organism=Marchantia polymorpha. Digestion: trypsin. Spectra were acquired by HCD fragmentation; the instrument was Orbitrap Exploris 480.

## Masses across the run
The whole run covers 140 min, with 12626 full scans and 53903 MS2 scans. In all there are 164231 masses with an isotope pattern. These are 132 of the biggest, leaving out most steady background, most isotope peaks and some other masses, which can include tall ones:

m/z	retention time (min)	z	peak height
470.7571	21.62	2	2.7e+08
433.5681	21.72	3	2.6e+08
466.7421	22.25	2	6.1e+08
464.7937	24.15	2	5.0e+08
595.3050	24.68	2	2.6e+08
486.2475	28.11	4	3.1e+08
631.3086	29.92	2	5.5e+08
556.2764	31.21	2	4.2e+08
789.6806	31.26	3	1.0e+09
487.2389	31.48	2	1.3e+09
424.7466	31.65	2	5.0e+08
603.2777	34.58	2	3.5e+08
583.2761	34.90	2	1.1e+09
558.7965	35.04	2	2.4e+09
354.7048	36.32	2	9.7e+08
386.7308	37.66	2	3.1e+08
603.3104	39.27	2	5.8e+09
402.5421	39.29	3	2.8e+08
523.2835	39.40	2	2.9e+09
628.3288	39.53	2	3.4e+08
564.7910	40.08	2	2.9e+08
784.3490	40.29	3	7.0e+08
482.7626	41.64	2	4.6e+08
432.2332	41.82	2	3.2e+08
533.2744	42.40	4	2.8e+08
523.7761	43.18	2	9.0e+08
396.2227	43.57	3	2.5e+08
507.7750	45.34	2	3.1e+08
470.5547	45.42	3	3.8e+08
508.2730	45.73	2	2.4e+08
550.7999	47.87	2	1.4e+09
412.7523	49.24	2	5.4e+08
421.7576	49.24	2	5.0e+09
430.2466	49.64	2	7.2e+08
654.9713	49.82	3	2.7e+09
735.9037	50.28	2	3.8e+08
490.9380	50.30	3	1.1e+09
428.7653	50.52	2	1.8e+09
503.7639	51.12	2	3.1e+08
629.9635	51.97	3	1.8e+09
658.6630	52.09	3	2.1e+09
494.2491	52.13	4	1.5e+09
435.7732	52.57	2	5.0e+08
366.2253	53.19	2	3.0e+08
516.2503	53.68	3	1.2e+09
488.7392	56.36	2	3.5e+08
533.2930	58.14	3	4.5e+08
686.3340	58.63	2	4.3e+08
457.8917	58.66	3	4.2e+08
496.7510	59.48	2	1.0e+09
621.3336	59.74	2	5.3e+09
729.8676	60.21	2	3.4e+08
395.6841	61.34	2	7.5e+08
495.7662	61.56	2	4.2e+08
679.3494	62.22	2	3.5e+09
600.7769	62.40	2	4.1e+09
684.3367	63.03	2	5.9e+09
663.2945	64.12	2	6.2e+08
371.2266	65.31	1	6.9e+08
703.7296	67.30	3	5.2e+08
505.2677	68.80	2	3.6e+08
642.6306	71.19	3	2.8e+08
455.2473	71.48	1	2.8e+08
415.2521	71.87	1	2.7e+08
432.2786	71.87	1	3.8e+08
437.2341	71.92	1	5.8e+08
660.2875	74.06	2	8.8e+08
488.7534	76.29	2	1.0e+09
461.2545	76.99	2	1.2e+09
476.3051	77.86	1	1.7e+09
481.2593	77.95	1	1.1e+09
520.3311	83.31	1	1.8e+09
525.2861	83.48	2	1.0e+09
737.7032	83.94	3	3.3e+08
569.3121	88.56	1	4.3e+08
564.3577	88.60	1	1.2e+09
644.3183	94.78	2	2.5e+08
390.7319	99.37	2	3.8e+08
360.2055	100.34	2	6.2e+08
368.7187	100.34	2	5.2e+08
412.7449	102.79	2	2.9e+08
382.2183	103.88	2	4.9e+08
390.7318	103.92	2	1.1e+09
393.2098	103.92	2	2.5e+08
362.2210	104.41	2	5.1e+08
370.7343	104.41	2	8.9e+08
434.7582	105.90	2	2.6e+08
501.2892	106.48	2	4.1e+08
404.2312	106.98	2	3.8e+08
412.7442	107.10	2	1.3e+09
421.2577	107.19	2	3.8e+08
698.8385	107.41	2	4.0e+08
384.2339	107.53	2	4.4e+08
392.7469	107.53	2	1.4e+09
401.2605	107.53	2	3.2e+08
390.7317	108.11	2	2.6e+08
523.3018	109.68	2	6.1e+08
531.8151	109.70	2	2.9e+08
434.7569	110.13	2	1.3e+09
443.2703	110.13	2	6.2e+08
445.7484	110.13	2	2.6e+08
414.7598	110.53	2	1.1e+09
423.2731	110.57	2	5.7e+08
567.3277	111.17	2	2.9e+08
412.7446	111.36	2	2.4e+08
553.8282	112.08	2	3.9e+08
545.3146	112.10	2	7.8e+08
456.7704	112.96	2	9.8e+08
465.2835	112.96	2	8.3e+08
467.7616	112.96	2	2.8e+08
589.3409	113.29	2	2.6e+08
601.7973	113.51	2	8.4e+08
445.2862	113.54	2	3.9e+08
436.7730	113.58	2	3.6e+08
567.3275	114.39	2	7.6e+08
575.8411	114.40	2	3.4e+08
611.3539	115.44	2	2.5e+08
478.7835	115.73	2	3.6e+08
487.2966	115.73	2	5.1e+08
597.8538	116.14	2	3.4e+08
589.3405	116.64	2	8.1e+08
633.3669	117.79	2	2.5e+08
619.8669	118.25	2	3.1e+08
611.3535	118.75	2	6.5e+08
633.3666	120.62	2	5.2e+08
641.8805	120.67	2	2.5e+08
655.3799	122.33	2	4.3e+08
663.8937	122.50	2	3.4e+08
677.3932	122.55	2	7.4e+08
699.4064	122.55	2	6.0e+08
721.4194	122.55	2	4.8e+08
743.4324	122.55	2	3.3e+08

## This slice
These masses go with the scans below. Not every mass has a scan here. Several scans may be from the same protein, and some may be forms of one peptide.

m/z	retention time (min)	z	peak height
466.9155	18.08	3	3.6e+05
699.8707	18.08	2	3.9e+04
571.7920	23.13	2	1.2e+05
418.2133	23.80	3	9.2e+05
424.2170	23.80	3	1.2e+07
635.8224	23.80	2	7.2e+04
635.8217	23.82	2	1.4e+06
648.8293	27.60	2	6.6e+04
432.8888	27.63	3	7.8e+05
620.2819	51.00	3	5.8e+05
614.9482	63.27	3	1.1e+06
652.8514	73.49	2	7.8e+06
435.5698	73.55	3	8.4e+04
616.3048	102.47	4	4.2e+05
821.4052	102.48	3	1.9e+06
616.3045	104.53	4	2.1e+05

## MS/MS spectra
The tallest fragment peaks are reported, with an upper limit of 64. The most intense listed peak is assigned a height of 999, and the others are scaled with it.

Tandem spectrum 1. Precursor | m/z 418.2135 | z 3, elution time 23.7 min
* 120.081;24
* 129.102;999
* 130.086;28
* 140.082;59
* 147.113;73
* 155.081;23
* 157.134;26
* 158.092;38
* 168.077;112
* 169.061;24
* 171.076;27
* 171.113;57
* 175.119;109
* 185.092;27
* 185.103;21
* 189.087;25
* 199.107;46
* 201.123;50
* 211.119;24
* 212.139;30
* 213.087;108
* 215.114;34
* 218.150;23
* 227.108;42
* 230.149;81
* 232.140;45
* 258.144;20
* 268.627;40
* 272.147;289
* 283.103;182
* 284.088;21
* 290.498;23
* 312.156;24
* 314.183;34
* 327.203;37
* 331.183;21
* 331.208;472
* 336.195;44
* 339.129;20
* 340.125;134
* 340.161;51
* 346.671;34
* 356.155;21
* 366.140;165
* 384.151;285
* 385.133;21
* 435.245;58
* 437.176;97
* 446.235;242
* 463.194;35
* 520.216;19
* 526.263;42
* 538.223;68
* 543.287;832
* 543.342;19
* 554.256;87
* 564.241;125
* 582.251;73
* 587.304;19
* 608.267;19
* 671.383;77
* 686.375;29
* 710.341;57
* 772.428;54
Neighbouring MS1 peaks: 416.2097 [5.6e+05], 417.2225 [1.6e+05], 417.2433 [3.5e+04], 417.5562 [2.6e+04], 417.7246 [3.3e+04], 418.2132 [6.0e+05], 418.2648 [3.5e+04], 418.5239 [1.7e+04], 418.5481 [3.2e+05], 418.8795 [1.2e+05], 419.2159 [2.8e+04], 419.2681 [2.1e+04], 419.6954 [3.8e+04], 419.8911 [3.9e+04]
Assigned peaks: a2+ = 158.092, b2-H2O+ = 168.077, b2-NH3+ = 169.061, int PT-CO = 171.113, y1+ = 175.119, int PD-CO = 185.092, int PT = 199.107, int TK-H2O = 212.139, int PD = 213.087, y2-NH3+ = 215.114, int TK = 230.149, y2+ = 232.140, y5++ = 272.147, b3-H2O+ = 283.103, b3-NH3+ = 284.088, int PDV = 312.156, y3-NH3+ = 314.183, int PTK = 327.203, y3+ = 331.208, y6++ = 336.195, b7-H2O++ = 346.671, a4+ = 356.155, b4-H2O+ = 366.140, b4+ = 384.151, y8++ = 435.245, y4+ = 446.235, b5-H2O+ = 463.194, y5-NH3+ = 526.263, y5+ = 543.287, a6+ = 554.256, b6-H2O+ = 564.241, b6+ = 582.251, y6+ = 671.383, b7+ = 710.341, y7+ = 772.428
Best hit: QGDT[Dehydrated]PTKPDVGR (medium); alternatively QGD[Dehydrated]TPTKPDVGR (very low)
Source protein: non-specific serine/threonine protein kinase (AXG93_2587s1380, A0A176WSA1)

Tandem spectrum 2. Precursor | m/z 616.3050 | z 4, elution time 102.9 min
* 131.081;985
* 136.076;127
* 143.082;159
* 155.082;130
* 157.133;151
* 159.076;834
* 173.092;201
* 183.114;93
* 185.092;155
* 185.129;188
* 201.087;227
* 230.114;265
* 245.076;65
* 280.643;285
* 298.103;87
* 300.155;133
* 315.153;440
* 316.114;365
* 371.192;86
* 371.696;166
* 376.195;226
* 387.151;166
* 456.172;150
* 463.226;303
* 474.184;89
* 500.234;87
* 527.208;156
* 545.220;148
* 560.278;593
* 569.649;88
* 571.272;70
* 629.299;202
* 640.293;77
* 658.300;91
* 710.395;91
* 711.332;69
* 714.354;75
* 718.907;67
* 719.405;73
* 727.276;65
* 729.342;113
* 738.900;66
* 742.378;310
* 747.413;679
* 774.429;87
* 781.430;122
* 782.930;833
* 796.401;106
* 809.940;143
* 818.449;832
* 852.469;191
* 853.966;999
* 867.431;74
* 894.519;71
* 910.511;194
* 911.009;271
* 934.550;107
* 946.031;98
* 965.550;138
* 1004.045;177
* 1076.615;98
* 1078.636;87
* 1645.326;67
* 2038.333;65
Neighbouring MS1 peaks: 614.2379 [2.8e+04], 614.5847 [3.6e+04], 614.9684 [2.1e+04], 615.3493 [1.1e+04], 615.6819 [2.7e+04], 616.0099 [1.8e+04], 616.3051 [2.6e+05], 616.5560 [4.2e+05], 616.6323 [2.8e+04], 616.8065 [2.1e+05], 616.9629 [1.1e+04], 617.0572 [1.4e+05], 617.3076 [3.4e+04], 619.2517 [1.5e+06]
Assigned peaks: a2+ = 131.081, int AA = 143.082, int AL-CO = 157.133, b2+ = 159.076, int AE-CO = 173.092, int PS = 185.092, int AL = 185.129, int AE = 201.087, b3+ = 230.114, int ED = 245.076, y6++ = 280.643, int AED-H2O = 298.103, int DAL = 300.155, y7-H3PO4++ = 315.153, int AED = 316.114, int DALA = 371.192, y8-H3PO4++ = 371.696, y4+ = 376.195, int AAED = 387.151, b5-H2O+ = 456.172, y5+ = 463.226, b5+ = 474.184, b6-H2O+ = 527.208, b6+ = 545.220, y6+ = 560.278, y7-H3PO4+ = 629.299, b7-H2O+ = 640.293, b7+ = 658.300, b8-H2O+ = 711.332, y14-H3PO4++ = 718.907, y14-H3PO4++ 13C = 719.405, y7+ = 727.276, b8+ = 729.342, y8-H3PO4+ = 742.378, y15-H3PO4++ = 747.413, y16-H3PO4++ = 782.930, y15++ = 796.401, y17-H3PO4++ = 818.449, y18-H3PO4++ = 853.966, y17++ = 867.431, y19-H3PO4++ = 910.511, y19-H3PO4++ 13C = 911.009, y20-H3PO4++ = 946.031
Best hit: SAAEDALAAAGIRPSQILS[Phospho]PSGSGR (high)
Source protein: non-specific serine/threonine protein kinase (AXG93_2587s1380, A0A176WSA1)

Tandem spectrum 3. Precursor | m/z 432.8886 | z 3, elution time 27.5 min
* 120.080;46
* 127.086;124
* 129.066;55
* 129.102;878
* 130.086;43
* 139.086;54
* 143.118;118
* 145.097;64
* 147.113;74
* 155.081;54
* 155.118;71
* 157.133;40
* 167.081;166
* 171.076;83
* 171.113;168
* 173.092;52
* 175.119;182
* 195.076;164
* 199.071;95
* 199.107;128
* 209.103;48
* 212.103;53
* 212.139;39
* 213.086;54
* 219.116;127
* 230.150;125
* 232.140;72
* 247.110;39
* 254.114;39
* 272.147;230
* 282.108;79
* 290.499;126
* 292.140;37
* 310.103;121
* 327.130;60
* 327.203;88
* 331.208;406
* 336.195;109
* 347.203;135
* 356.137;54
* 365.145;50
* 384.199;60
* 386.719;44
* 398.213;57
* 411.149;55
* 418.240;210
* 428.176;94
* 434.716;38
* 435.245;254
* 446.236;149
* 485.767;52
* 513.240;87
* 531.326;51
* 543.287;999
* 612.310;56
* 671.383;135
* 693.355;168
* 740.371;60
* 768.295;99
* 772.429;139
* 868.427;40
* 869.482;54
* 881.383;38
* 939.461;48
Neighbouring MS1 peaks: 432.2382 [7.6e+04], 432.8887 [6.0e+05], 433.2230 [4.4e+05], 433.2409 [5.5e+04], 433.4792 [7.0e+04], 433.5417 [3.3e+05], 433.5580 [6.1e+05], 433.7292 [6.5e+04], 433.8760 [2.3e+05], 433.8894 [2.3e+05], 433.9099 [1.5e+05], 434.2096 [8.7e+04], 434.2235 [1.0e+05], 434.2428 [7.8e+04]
Assigned peaks: a1+ = 127.086, b1+ = 155.081, int TP-CO = 171.113, y1+ = 175.119, b2-NH3+ = 195.076, int TP = 199.107, b2+ = 212.103, int TK-H2O = 212.139, int PD = 213.086, int TK = 230.150, y2+ = 232.140, y5++ = 272.147, b3-NH3+ = 310.103, b3+ = 327.130, int PTK = 327.203, y3+ = 331.208, y6++ = 336.195, y7++ = 386.719, b4-NH3+ = 411.149, b4+ = 428.176, y8++ = 435.245, y4+ = 446.236, y9++ = 485.767, y5+ = 543.287, y6+ = 671.383, y7+ = 772.429, y8+ = 869.482
Best hit: [Delta:H(2)C(2)]-QGDTPTKPDVGR (fairly high)
Source protein: non-specific serine/threonine protein kinase (AXG93_2587s1380, A0A176WSA1)

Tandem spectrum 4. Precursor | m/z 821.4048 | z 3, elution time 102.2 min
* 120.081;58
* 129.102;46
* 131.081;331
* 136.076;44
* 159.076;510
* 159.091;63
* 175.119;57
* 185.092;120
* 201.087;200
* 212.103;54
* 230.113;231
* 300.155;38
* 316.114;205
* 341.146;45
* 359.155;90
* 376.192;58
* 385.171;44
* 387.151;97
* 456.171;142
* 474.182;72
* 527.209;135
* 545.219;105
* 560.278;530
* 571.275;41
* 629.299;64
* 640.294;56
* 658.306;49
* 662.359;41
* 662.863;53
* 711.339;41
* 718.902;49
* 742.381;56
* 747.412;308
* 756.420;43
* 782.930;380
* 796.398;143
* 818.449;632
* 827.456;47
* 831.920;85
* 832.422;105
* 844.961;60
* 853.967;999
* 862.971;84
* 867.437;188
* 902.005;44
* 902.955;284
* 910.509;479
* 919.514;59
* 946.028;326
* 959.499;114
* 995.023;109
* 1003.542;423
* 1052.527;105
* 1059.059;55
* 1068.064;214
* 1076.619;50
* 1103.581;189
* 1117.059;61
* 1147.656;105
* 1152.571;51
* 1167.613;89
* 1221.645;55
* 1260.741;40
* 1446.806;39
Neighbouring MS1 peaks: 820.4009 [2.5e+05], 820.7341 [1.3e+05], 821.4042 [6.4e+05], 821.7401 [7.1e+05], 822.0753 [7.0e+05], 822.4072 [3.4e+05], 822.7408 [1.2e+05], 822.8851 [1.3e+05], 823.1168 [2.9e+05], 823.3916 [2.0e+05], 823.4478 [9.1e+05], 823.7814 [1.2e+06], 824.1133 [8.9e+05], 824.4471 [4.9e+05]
The same neutral mass as scan 2, in a different charge state. Shared peaks include that scan's b3+, b5+, b6+, b7+, y4+, y6+, y15++ and y17++.
Assigned peaks: a2+ = 131.081, b2+ = 159.076, y1+ = 175.119, int PS = 185.092, int AE = 201.087, b3-H2O+ = 212.103, b3+ = 230.113, int DAL = 300.155, int AED = 316.114, b4-H2O+ = 341.146, b4+ = 359.155, y4+ = 376.192, int AAED = 387.151, b5-H2O+ = 456.171, b5+ = 474.182, b6-H2O+ = 527.209, b6+ = 545.219, y6+ = 560.278, y7-H3PO4+ = 629.299, b7-H2O+ = 640.294, b7+ = 658.306, y13-H3PO4++ = 662.359, y13-H3PO4++ 13C = 662.863, y14-H3PO4++ = 718.902, y8-H3PO4+ = 742.381, y15-H3PO4++ = 747.412, y16-H3PO4++ = 782.930, y15++ = 796.398, y17-H3PO4++ = 818.449, y16++ = 831.920, y16++ 13C = 832.422, y18-H3PO4++ = 853.967, y17++ = 867.437, y18++ = 902.955, y19-H3PO4++ = 910.509, y20-H3PO4++ = 946.028, y19++ = 959.499, y20++ = 995.023, y21-H3PO4++ = 1003.542, y21++ = 1052.527, y22-H3PO4++ = 1068.064, y23-H3PO4++ = 1103.581, y22++ = 1117.059, y23++ = 1152.571, y12-H3PO4+ = 1167.613
Best hit: SAAEDALAAAGIRPSQILS[Phospho]PSGSGR (high)
Source protein: non-specific serine/threonine protein kinase (AXG93_2587s1380, A0A176WSA1)

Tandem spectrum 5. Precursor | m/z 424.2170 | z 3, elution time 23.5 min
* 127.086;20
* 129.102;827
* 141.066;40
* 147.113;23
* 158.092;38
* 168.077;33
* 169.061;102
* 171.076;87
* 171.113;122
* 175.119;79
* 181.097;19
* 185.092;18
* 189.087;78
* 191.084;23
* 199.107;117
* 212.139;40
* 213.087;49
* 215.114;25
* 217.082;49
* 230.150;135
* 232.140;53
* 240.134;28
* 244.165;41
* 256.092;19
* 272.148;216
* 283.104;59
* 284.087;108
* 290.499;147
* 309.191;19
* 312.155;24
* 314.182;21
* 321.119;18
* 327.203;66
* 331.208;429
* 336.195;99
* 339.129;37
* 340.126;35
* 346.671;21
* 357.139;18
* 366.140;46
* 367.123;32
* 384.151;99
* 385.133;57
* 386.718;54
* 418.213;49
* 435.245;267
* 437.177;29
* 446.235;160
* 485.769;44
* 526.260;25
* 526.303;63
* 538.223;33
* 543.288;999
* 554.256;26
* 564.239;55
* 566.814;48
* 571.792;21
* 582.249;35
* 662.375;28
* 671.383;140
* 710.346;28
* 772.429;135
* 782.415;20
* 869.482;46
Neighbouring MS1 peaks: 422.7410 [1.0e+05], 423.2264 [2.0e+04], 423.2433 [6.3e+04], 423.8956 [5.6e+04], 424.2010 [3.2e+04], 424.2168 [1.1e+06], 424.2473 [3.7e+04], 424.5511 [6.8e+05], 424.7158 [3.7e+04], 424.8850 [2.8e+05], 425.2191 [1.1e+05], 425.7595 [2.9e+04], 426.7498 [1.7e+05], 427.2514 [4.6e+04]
Relative to scan 3, the neutral mass is about 26.01 Da lighter. The peaks in common include scan 3's y5++, y6+, y6++, y7+, y7++, y8+, y8++ and y9++.
Assigned peaks: a2+ = 158.092, b2-H2O+ = 168.077, b2-NH3+ = 169.061, int TP-CO = 171.113, y1+ = 175.119, int TP-H2O = 181.097, int PD-CO = 185.092, int DT-CO = 189.087, int TP = 199.107, int TK-H2O = 212.139, int PD = 213.087, y2-NH3+ = 215.114, int DT = 217.082, int TK = 230.150, y2+ = 232.140, y5++ = 272.148, b3-H2O+ = 283.104, b3-NH3+ = 284.087, int PTK-H2O = 309.191, int PDV = 312.155, y3-NH3+ = 314.182, int PTK = 327.203, y3+ = 331.208, y6++ = 336.195, b4-H2O+ = 384.151, b4-NH3+ = 385.133, y7++ = 386.718, p-H2O+++ = 418.213, y8++ = 435.245, y4+ = 446.235, y9++ = 485.769, y5-NH3+ = 526.260, y5+ = 543.288, y11++ = 571.792, b6-H2O+ = 582.249, y6+ = 671.383, b7-H2O+ = 710.346, y7+ = 772.429, y8+ = 869.482
Best hit: QGDTPTKPDVGR (high)
Source protein: non-specific serine/threonine protein kinase (AXG93_2587s1380, A0A176WSA1)

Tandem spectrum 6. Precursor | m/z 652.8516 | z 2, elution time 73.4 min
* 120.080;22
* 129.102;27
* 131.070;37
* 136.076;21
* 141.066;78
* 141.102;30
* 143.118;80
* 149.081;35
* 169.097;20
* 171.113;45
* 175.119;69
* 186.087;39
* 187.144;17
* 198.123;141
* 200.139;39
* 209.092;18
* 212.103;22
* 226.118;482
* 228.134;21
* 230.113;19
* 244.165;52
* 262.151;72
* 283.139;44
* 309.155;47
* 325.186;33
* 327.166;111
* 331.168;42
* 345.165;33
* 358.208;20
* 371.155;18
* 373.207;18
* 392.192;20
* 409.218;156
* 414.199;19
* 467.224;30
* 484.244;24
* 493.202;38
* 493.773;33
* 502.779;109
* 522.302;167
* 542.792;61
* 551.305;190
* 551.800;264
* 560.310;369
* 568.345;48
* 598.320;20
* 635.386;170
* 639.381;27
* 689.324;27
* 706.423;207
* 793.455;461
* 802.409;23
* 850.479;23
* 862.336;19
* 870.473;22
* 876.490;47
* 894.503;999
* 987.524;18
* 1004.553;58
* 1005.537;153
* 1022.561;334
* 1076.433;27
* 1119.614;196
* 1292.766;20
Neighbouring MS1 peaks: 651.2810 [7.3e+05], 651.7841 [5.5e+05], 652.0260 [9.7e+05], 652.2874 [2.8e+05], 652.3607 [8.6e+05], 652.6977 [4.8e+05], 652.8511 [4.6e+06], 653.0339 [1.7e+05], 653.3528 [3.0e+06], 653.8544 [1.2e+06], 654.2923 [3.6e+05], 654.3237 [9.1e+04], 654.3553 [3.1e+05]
Assigned peaks: F immonium = 120.080, int AP-CO = 141.102, int AP = 169.097, y1+ = 175.119, b3+ = 186.087, int PQ-CO = 198.123, int QT-H2O = 212.103, int PQ = 226.118, int QT = 230.113, y2+ = 262.151, b4+ = 283.139, int PQT-H2O = 309.155, int PQT = 327.166, int TSAL = 373.207, y3-NH3+ = 392.192, y3+ = 409.218, int PQTS = 414.199, y9-H2O++ = 502.779, y4+ = 522.302, y10-H2O++ = 551.305, y10-NH3++ = 551.800, y10++ = 560.310, int PQTSAL = 598.320, y5+ = 635.386, y6+ = 706.423, y7+ = 793.455, y8-H2O+ = 876.490, y8+ = 894.503, y9-H2O+ = 1004.553, y9-NH3+ = 1005.537, y9+ = 1022.561, y10+ = 1119.614
Best hit: GGAPQTSALLFSR (high)
Source protein: non-specific serine/threonine protein kinase (AXG93_2587s1380, A0A176WSA1)

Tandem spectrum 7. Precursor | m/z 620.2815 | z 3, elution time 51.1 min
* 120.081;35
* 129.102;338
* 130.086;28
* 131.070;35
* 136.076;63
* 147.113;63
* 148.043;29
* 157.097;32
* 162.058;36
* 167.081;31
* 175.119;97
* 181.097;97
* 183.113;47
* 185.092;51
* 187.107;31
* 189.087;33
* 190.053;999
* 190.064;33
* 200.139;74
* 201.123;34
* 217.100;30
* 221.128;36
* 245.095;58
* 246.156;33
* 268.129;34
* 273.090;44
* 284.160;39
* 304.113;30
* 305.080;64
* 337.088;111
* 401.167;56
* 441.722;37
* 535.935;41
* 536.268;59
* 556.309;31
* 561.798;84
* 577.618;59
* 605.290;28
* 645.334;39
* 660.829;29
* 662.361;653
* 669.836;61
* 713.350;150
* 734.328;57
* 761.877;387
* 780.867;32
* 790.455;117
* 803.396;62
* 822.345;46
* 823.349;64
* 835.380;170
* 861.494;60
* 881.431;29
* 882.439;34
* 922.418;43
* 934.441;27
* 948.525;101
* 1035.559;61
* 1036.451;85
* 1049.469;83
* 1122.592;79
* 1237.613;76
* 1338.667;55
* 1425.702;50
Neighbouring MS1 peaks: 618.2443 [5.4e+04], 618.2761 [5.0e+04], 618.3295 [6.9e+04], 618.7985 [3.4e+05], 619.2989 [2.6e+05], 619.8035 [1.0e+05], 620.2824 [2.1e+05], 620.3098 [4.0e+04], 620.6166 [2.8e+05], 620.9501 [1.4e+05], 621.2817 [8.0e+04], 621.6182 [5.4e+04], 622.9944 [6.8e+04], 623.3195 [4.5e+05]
Assigned peaks: Y immonium = 136.076, int PS-CO = 157.097, a1+ = 162.058, int PS-H2O = 167.081, y1+ = 175.119, int PS = 185.092, int ST = 189.087, b1+ = 190.053, int AK = 200.139, int M[Oxidation]P-CO = 217.100, int M[Oxidation]P = 245.095, b2-CH4SO+ = 273.090, int STD = 304.113, b2+ = 337.088, int PSTD = 401.167, y10++ = 561.798, y5-NH3+ = 645.334, y12-H2O++ = 660.829, y5+ = 662.361, y12++ = 669.836, y13++ = 713.350, y14++ = 761.877, y6+ = 790.455, y7+ = 861.494, y8+ = 948.525, y9+ = 1035.559, y10+ = 1122.592, y11+ = 1237.613, y12+ = 1338.667, y13+ = 1425.702
Best hit: [Acetyl]-M[Oxidation]M[Oxidation]PSTDSSSAKPYNLR (high)
Source protein: non-specific serine/threonine protein kinase (AXG93_2587s1380, A0A176WSA1)

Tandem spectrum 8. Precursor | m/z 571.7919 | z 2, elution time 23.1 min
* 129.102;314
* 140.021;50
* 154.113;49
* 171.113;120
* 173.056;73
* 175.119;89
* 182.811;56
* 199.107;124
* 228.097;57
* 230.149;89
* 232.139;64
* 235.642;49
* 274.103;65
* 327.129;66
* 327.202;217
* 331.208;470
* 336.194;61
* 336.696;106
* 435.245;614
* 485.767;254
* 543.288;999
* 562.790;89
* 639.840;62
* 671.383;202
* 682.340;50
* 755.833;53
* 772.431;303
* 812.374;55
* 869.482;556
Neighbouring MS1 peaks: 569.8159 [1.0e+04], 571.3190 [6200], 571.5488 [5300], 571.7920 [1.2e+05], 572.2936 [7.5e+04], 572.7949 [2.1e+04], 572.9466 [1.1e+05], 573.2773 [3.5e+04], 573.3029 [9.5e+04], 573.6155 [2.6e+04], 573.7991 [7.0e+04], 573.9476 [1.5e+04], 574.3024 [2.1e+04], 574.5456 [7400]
Compared with scan 5, this peptide measures about 128.06 Da lighter. Shared peaks include scan 5's y3+, y5+, y6+, y6++, y7+, y8+, y8++ and y9++.
Assigned peaks: int TP-CO = 171.113, b2+ = 173.056, y1+ = 175.119, int TP = 199.107, int TK = 230.149, y2+ = 232.139, b3+ = 274.103, int PTK = 327.202, y3+ = 331.208, y6++ = 336.194, y8++ = 435.245, y9++ = 485.767, y5+ = 543.288, p-H2O++ = 562.790, y6+ = 671.383, y7+ = 772.431, b8+ = 812.374, y8+ = 869.482
Best hit: GDTPTKPDVGR (high)
Source protein: non-specific serine/threonine protein kinase (AXG93_2587s1380, A0A176WSA1)

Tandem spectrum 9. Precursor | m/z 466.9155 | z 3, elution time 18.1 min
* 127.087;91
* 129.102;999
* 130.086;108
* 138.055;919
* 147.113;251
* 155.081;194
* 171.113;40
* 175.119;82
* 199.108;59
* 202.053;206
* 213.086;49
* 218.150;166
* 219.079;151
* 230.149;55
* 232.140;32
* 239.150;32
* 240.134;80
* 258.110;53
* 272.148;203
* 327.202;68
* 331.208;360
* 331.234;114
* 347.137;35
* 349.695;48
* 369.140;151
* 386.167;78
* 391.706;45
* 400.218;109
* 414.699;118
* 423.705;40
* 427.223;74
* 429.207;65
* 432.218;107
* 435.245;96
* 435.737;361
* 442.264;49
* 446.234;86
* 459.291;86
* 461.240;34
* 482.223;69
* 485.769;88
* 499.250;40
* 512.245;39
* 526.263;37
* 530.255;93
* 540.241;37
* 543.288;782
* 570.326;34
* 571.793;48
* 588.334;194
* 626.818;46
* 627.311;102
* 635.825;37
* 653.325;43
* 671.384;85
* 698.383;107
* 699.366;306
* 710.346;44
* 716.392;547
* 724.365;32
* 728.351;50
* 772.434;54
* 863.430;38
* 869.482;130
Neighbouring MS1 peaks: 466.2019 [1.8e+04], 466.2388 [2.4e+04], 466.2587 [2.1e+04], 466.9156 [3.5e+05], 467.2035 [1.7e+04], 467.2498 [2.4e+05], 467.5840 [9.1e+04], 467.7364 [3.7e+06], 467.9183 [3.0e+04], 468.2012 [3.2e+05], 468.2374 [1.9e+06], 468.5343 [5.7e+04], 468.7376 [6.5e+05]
Compared with scan 5, the neutral mass is about 128.10 Da heavier. Recurring here: that scan's y5+, y5++, y6+, y7+, y8+, y8++, y9++ and y11++.
Assigned peaks: y1+ = 175.119, y2+ = 232.140, b2-H2O+ = 239.150, b2-NH3+ = 240.134, y5++ = 272.148, int PTK = 327.202, y3+ = 331.208, b4+ = 429.207, y8++ = 435.245, y4+ = 446.234, p-NH3+++ = 461.240, y9++ = 485.769, b5-H2O+ = 512.245, y5-NH3+ = 526.263, b5+ = 530.255, y5+ = 543.288, y11++ = 571.793, y12-H2O++ = 626.818, b6+ = 627.311, y12++ = 635.825, y6+ = 671.384, b7-H2O+ = 710.346, b7+ = 728.351, y7+ = 772.434, y8+ = 869.482
Best hit: KQGDTPTKPDVGR (high)
Source protein: non-specific serine/threonine protein kinase (AXG93_2587s1380, A0A176WSA1)
Probable second peptide in the scan: AM[Oxidation]QEQLAK/2 at m/z 467.74, with y1+ = 147.113, y2+ = 218.150, b2+ = 219.079, y3+ = 331.234, b3+ = 347.137, y4+ = 459.291, y5+ = 588.334, y6+ = 716.392, y7+ = 863.430

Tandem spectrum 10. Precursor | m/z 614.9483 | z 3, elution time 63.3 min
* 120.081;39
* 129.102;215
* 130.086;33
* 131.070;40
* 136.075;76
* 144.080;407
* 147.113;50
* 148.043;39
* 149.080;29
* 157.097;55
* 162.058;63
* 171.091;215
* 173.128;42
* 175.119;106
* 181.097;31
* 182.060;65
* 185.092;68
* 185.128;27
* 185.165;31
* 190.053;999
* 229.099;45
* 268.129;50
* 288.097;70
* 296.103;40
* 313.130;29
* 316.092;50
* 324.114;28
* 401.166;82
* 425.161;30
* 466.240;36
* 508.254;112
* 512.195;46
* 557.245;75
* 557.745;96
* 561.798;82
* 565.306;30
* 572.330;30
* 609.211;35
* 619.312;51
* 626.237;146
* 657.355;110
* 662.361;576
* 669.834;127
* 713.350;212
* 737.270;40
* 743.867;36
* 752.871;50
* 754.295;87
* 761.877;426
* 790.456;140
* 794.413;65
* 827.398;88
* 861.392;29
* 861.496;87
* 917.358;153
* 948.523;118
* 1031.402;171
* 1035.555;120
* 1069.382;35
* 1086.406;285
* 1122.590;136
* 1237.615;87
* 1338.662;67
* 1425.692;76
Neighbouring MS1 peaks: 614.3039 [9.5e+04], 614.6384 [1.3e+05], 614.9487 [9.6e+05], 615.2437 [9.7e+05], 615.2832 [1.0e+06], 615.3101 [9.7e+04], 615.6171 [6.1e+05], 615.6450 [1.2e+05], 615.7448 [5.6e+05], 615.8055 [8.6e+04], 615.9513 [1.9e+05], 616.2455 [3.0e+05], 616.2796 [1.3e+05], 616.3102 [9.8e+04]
Compared with scan 7, this peptide measures about 16.00 Da lighter. Recurring here: scan 7's y10+, y10++, y11+, y12+, y12++, y13+, y13++ and y14++.
Assigned peaks: Y immonium = 136.075, int PS-CO = 157.097, a1+ = 162.058, y1+ = 175.119, int PS = 185.092, b1+ = 190.053, int MP = 229.099, int PSTD = 401.166, y14+++ = 508.254, y10++ = 561.798, y4+ = 565.306, y11++ = 619.312, y5+ = 662.361, y12++ = 669.834, y13++ = 713.350, y14-H2O++ = 752.871, y14++ = 761.877, y6+ = 790.456, y15++ = 827.398, y7+ = 861.496, y8+ = 948.523, y9+ = 1035.555, y10+ = 1122.590, y11+ = 1237.615, y12+ = 1338.662, y13+ = 1425.692
Best hit: [Acetyl]-M[Oxidation]MPSTDSSSAKPYNLR (high)
Source protein: non-specific serine/threonine protein kinase (AXG93_2587s1380, A0A176WSA1)

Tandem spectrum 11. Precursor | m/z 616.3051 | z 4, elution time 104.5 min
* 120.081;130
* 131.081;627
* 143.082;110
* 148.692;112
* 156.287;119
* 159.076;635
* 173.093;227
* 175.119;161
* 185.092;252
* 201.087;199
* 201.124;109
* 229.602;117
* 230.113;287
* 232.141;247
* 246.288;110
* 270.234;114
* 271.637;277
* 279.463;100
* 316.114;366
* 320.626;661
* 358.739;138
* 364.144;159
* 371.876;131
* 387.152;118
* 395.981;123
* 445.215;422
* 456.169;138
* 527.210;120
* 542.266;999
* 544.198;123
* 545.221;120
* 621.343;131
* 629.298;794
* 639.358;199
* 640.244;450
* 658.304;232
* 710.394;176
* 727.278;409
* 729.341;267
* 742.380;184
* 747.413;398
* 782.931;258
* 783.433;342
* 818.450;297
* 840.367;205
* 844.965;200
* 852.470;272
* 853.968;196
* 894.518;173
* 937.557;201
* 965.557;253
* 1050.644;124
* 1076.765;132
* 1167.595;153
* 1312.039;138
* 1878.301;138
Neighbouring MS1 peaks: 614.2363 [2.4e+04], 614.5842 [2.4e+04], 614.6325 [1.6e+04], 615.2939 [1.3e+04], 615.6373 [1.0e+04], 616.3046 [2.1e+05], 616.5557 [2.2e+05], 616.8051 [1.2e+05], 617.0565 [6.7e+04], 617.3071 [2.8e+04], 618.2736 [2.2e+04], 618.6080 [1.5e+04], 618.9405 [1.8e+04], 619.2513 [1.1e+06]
Same precursor as scan 2, but 2 min later. A modification may sit on another residue here, which would move the fragments between the two sites. The peaks in common include that scan's b2+, b3+, b6+, b7+, b8+ and y7+.
Assigned peaks: a2+ = 131.081, int AA = 143.082, b2+ = 159.076, int AE-CO = 173.093, y1+ = 175.119, int PS = 185.092, int AE = 201.087, int LS = 201.124, b3+ = 230.113, y2+ = 232.141, y6-H3PO4++ = 271.637, int AED = 316.114, y6++ = 320.626, y7++ = 364.144, int AAED = 387.152, y5-H3PO4+ = 445.215, b6-H2O+ = 527.210, y6-H3PO4+ = 542.266, b6+ = 545.221, y7-H3PO4+ = 629.298, y6+ = 640.244, b7+ = 658.304, y7+ = 727.278, b8+ = 729.341, y8-H3PO4+ = 742.380, y15-H3PO4++ = 747.413, y16-H3PO4++ = 782.931, y16-H3PO4++ 13C = 783.433, y17-H3PO4++ = 818.450, y8+ = 840.367, y18-H3PO4++ = 853.968
Best hit: SAAEDALAAAGIRPSQILSPSGS[Phospho]GR (low); alternatively SAAEDALAAAGIRPSQILSPS[Phospho]GSGR (low)
Source protein: non-specific serine/threonine protein kinase (AXG93_2587s1380, A0A176WSA1)

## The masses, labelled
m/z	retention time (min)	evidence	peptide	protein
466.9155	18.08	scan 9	KQGDTPTKPDVGR	non-specific serine/threonine protein kinase (A0A176WSA1)
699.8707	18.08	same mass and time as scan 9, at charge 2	KQGDTPTKPDVGR	non-specific serine/threonine protein kinase (A0A176WSA1)
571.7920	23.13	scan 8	GDTPTKPDVGR	non-specific serine/threonine protein kinase (A0A176WSA1)
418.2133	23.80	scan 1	QGDT[Dehydrated]PTKPDVGR (site uncertain)	non-specific serine/threonine protein kinase (A0A176WSA1)
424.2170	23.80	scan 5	QGDTPTKPDVGR	non-specific serine/threonine protein kinase (A0A176WSA1)
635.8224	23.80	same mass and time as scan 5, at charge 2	QGDTPTKPDVGR	non-specific serine/threonine protein kinase (A0A176WSA1)
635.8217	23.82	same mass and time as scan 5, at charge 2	QGDTPTKPDVGR	non-specific serine/threonine protein kinase (A0A176WSA1)
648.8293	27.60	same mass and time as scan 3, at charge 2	[Delta:H(2)C(2)]-QGDTPTKPDVGR	non-specific serine/threonine protein kinase (A0A176WSA1)
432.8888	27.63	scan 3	[Delta:H(2)C(2)]-QGDTPTKPDVGR	non-specific serine/threonine protein kinase (A0A176WSA1)
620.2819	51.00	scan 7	[Acetyl]-M[Oxidation]M[Oxidation]PSTDSSSAKPYNLR	non-specific serine/threonine protein kinase (A0A176WSA1)
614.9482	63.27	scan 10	[Acetyl]-M[Oxidation]MPSTDSSSAKPYNLR	non-specific serine/threonine protein kinase (A0A176WSA1)
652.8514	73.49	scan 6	GGAPQTSALLFSR	non-specific serine/threonine protein kinase (A0A176WSA1)
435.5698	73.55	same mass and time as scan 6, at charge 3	GGAPQTSALLFSR	non-specific serine/threonine protein kinase (A0A176WSA1)
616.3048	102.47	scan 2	SAAEDALAAAGIRPSQILS[Phospho]PSGSGR	non-specific serine/threonine protein kinase (A0A176WSA1)
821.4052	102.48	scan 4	SAAEDALAAAGIRPSQILS[Phospho]PSGSGR	non-specific serine/threonine protein kinase (A0A176WSA1)
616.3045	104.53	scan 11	SAAEDALAAAGIRPSQILSPSGS[Phospho]GR (site uncertain)	non-specific serine/threonine protein kinase (A0A176WSA1)

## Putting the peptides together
- Scans 1, 2, 3, 4, 5, 6, 7, 8, 9, 10 and 11: 6 peptides of non-specific serine/threonine protein kinase (AXG93_2587s1380, A0A176WSA1). These scans cover residues 1-29 and 39-76 of its 1115 residues.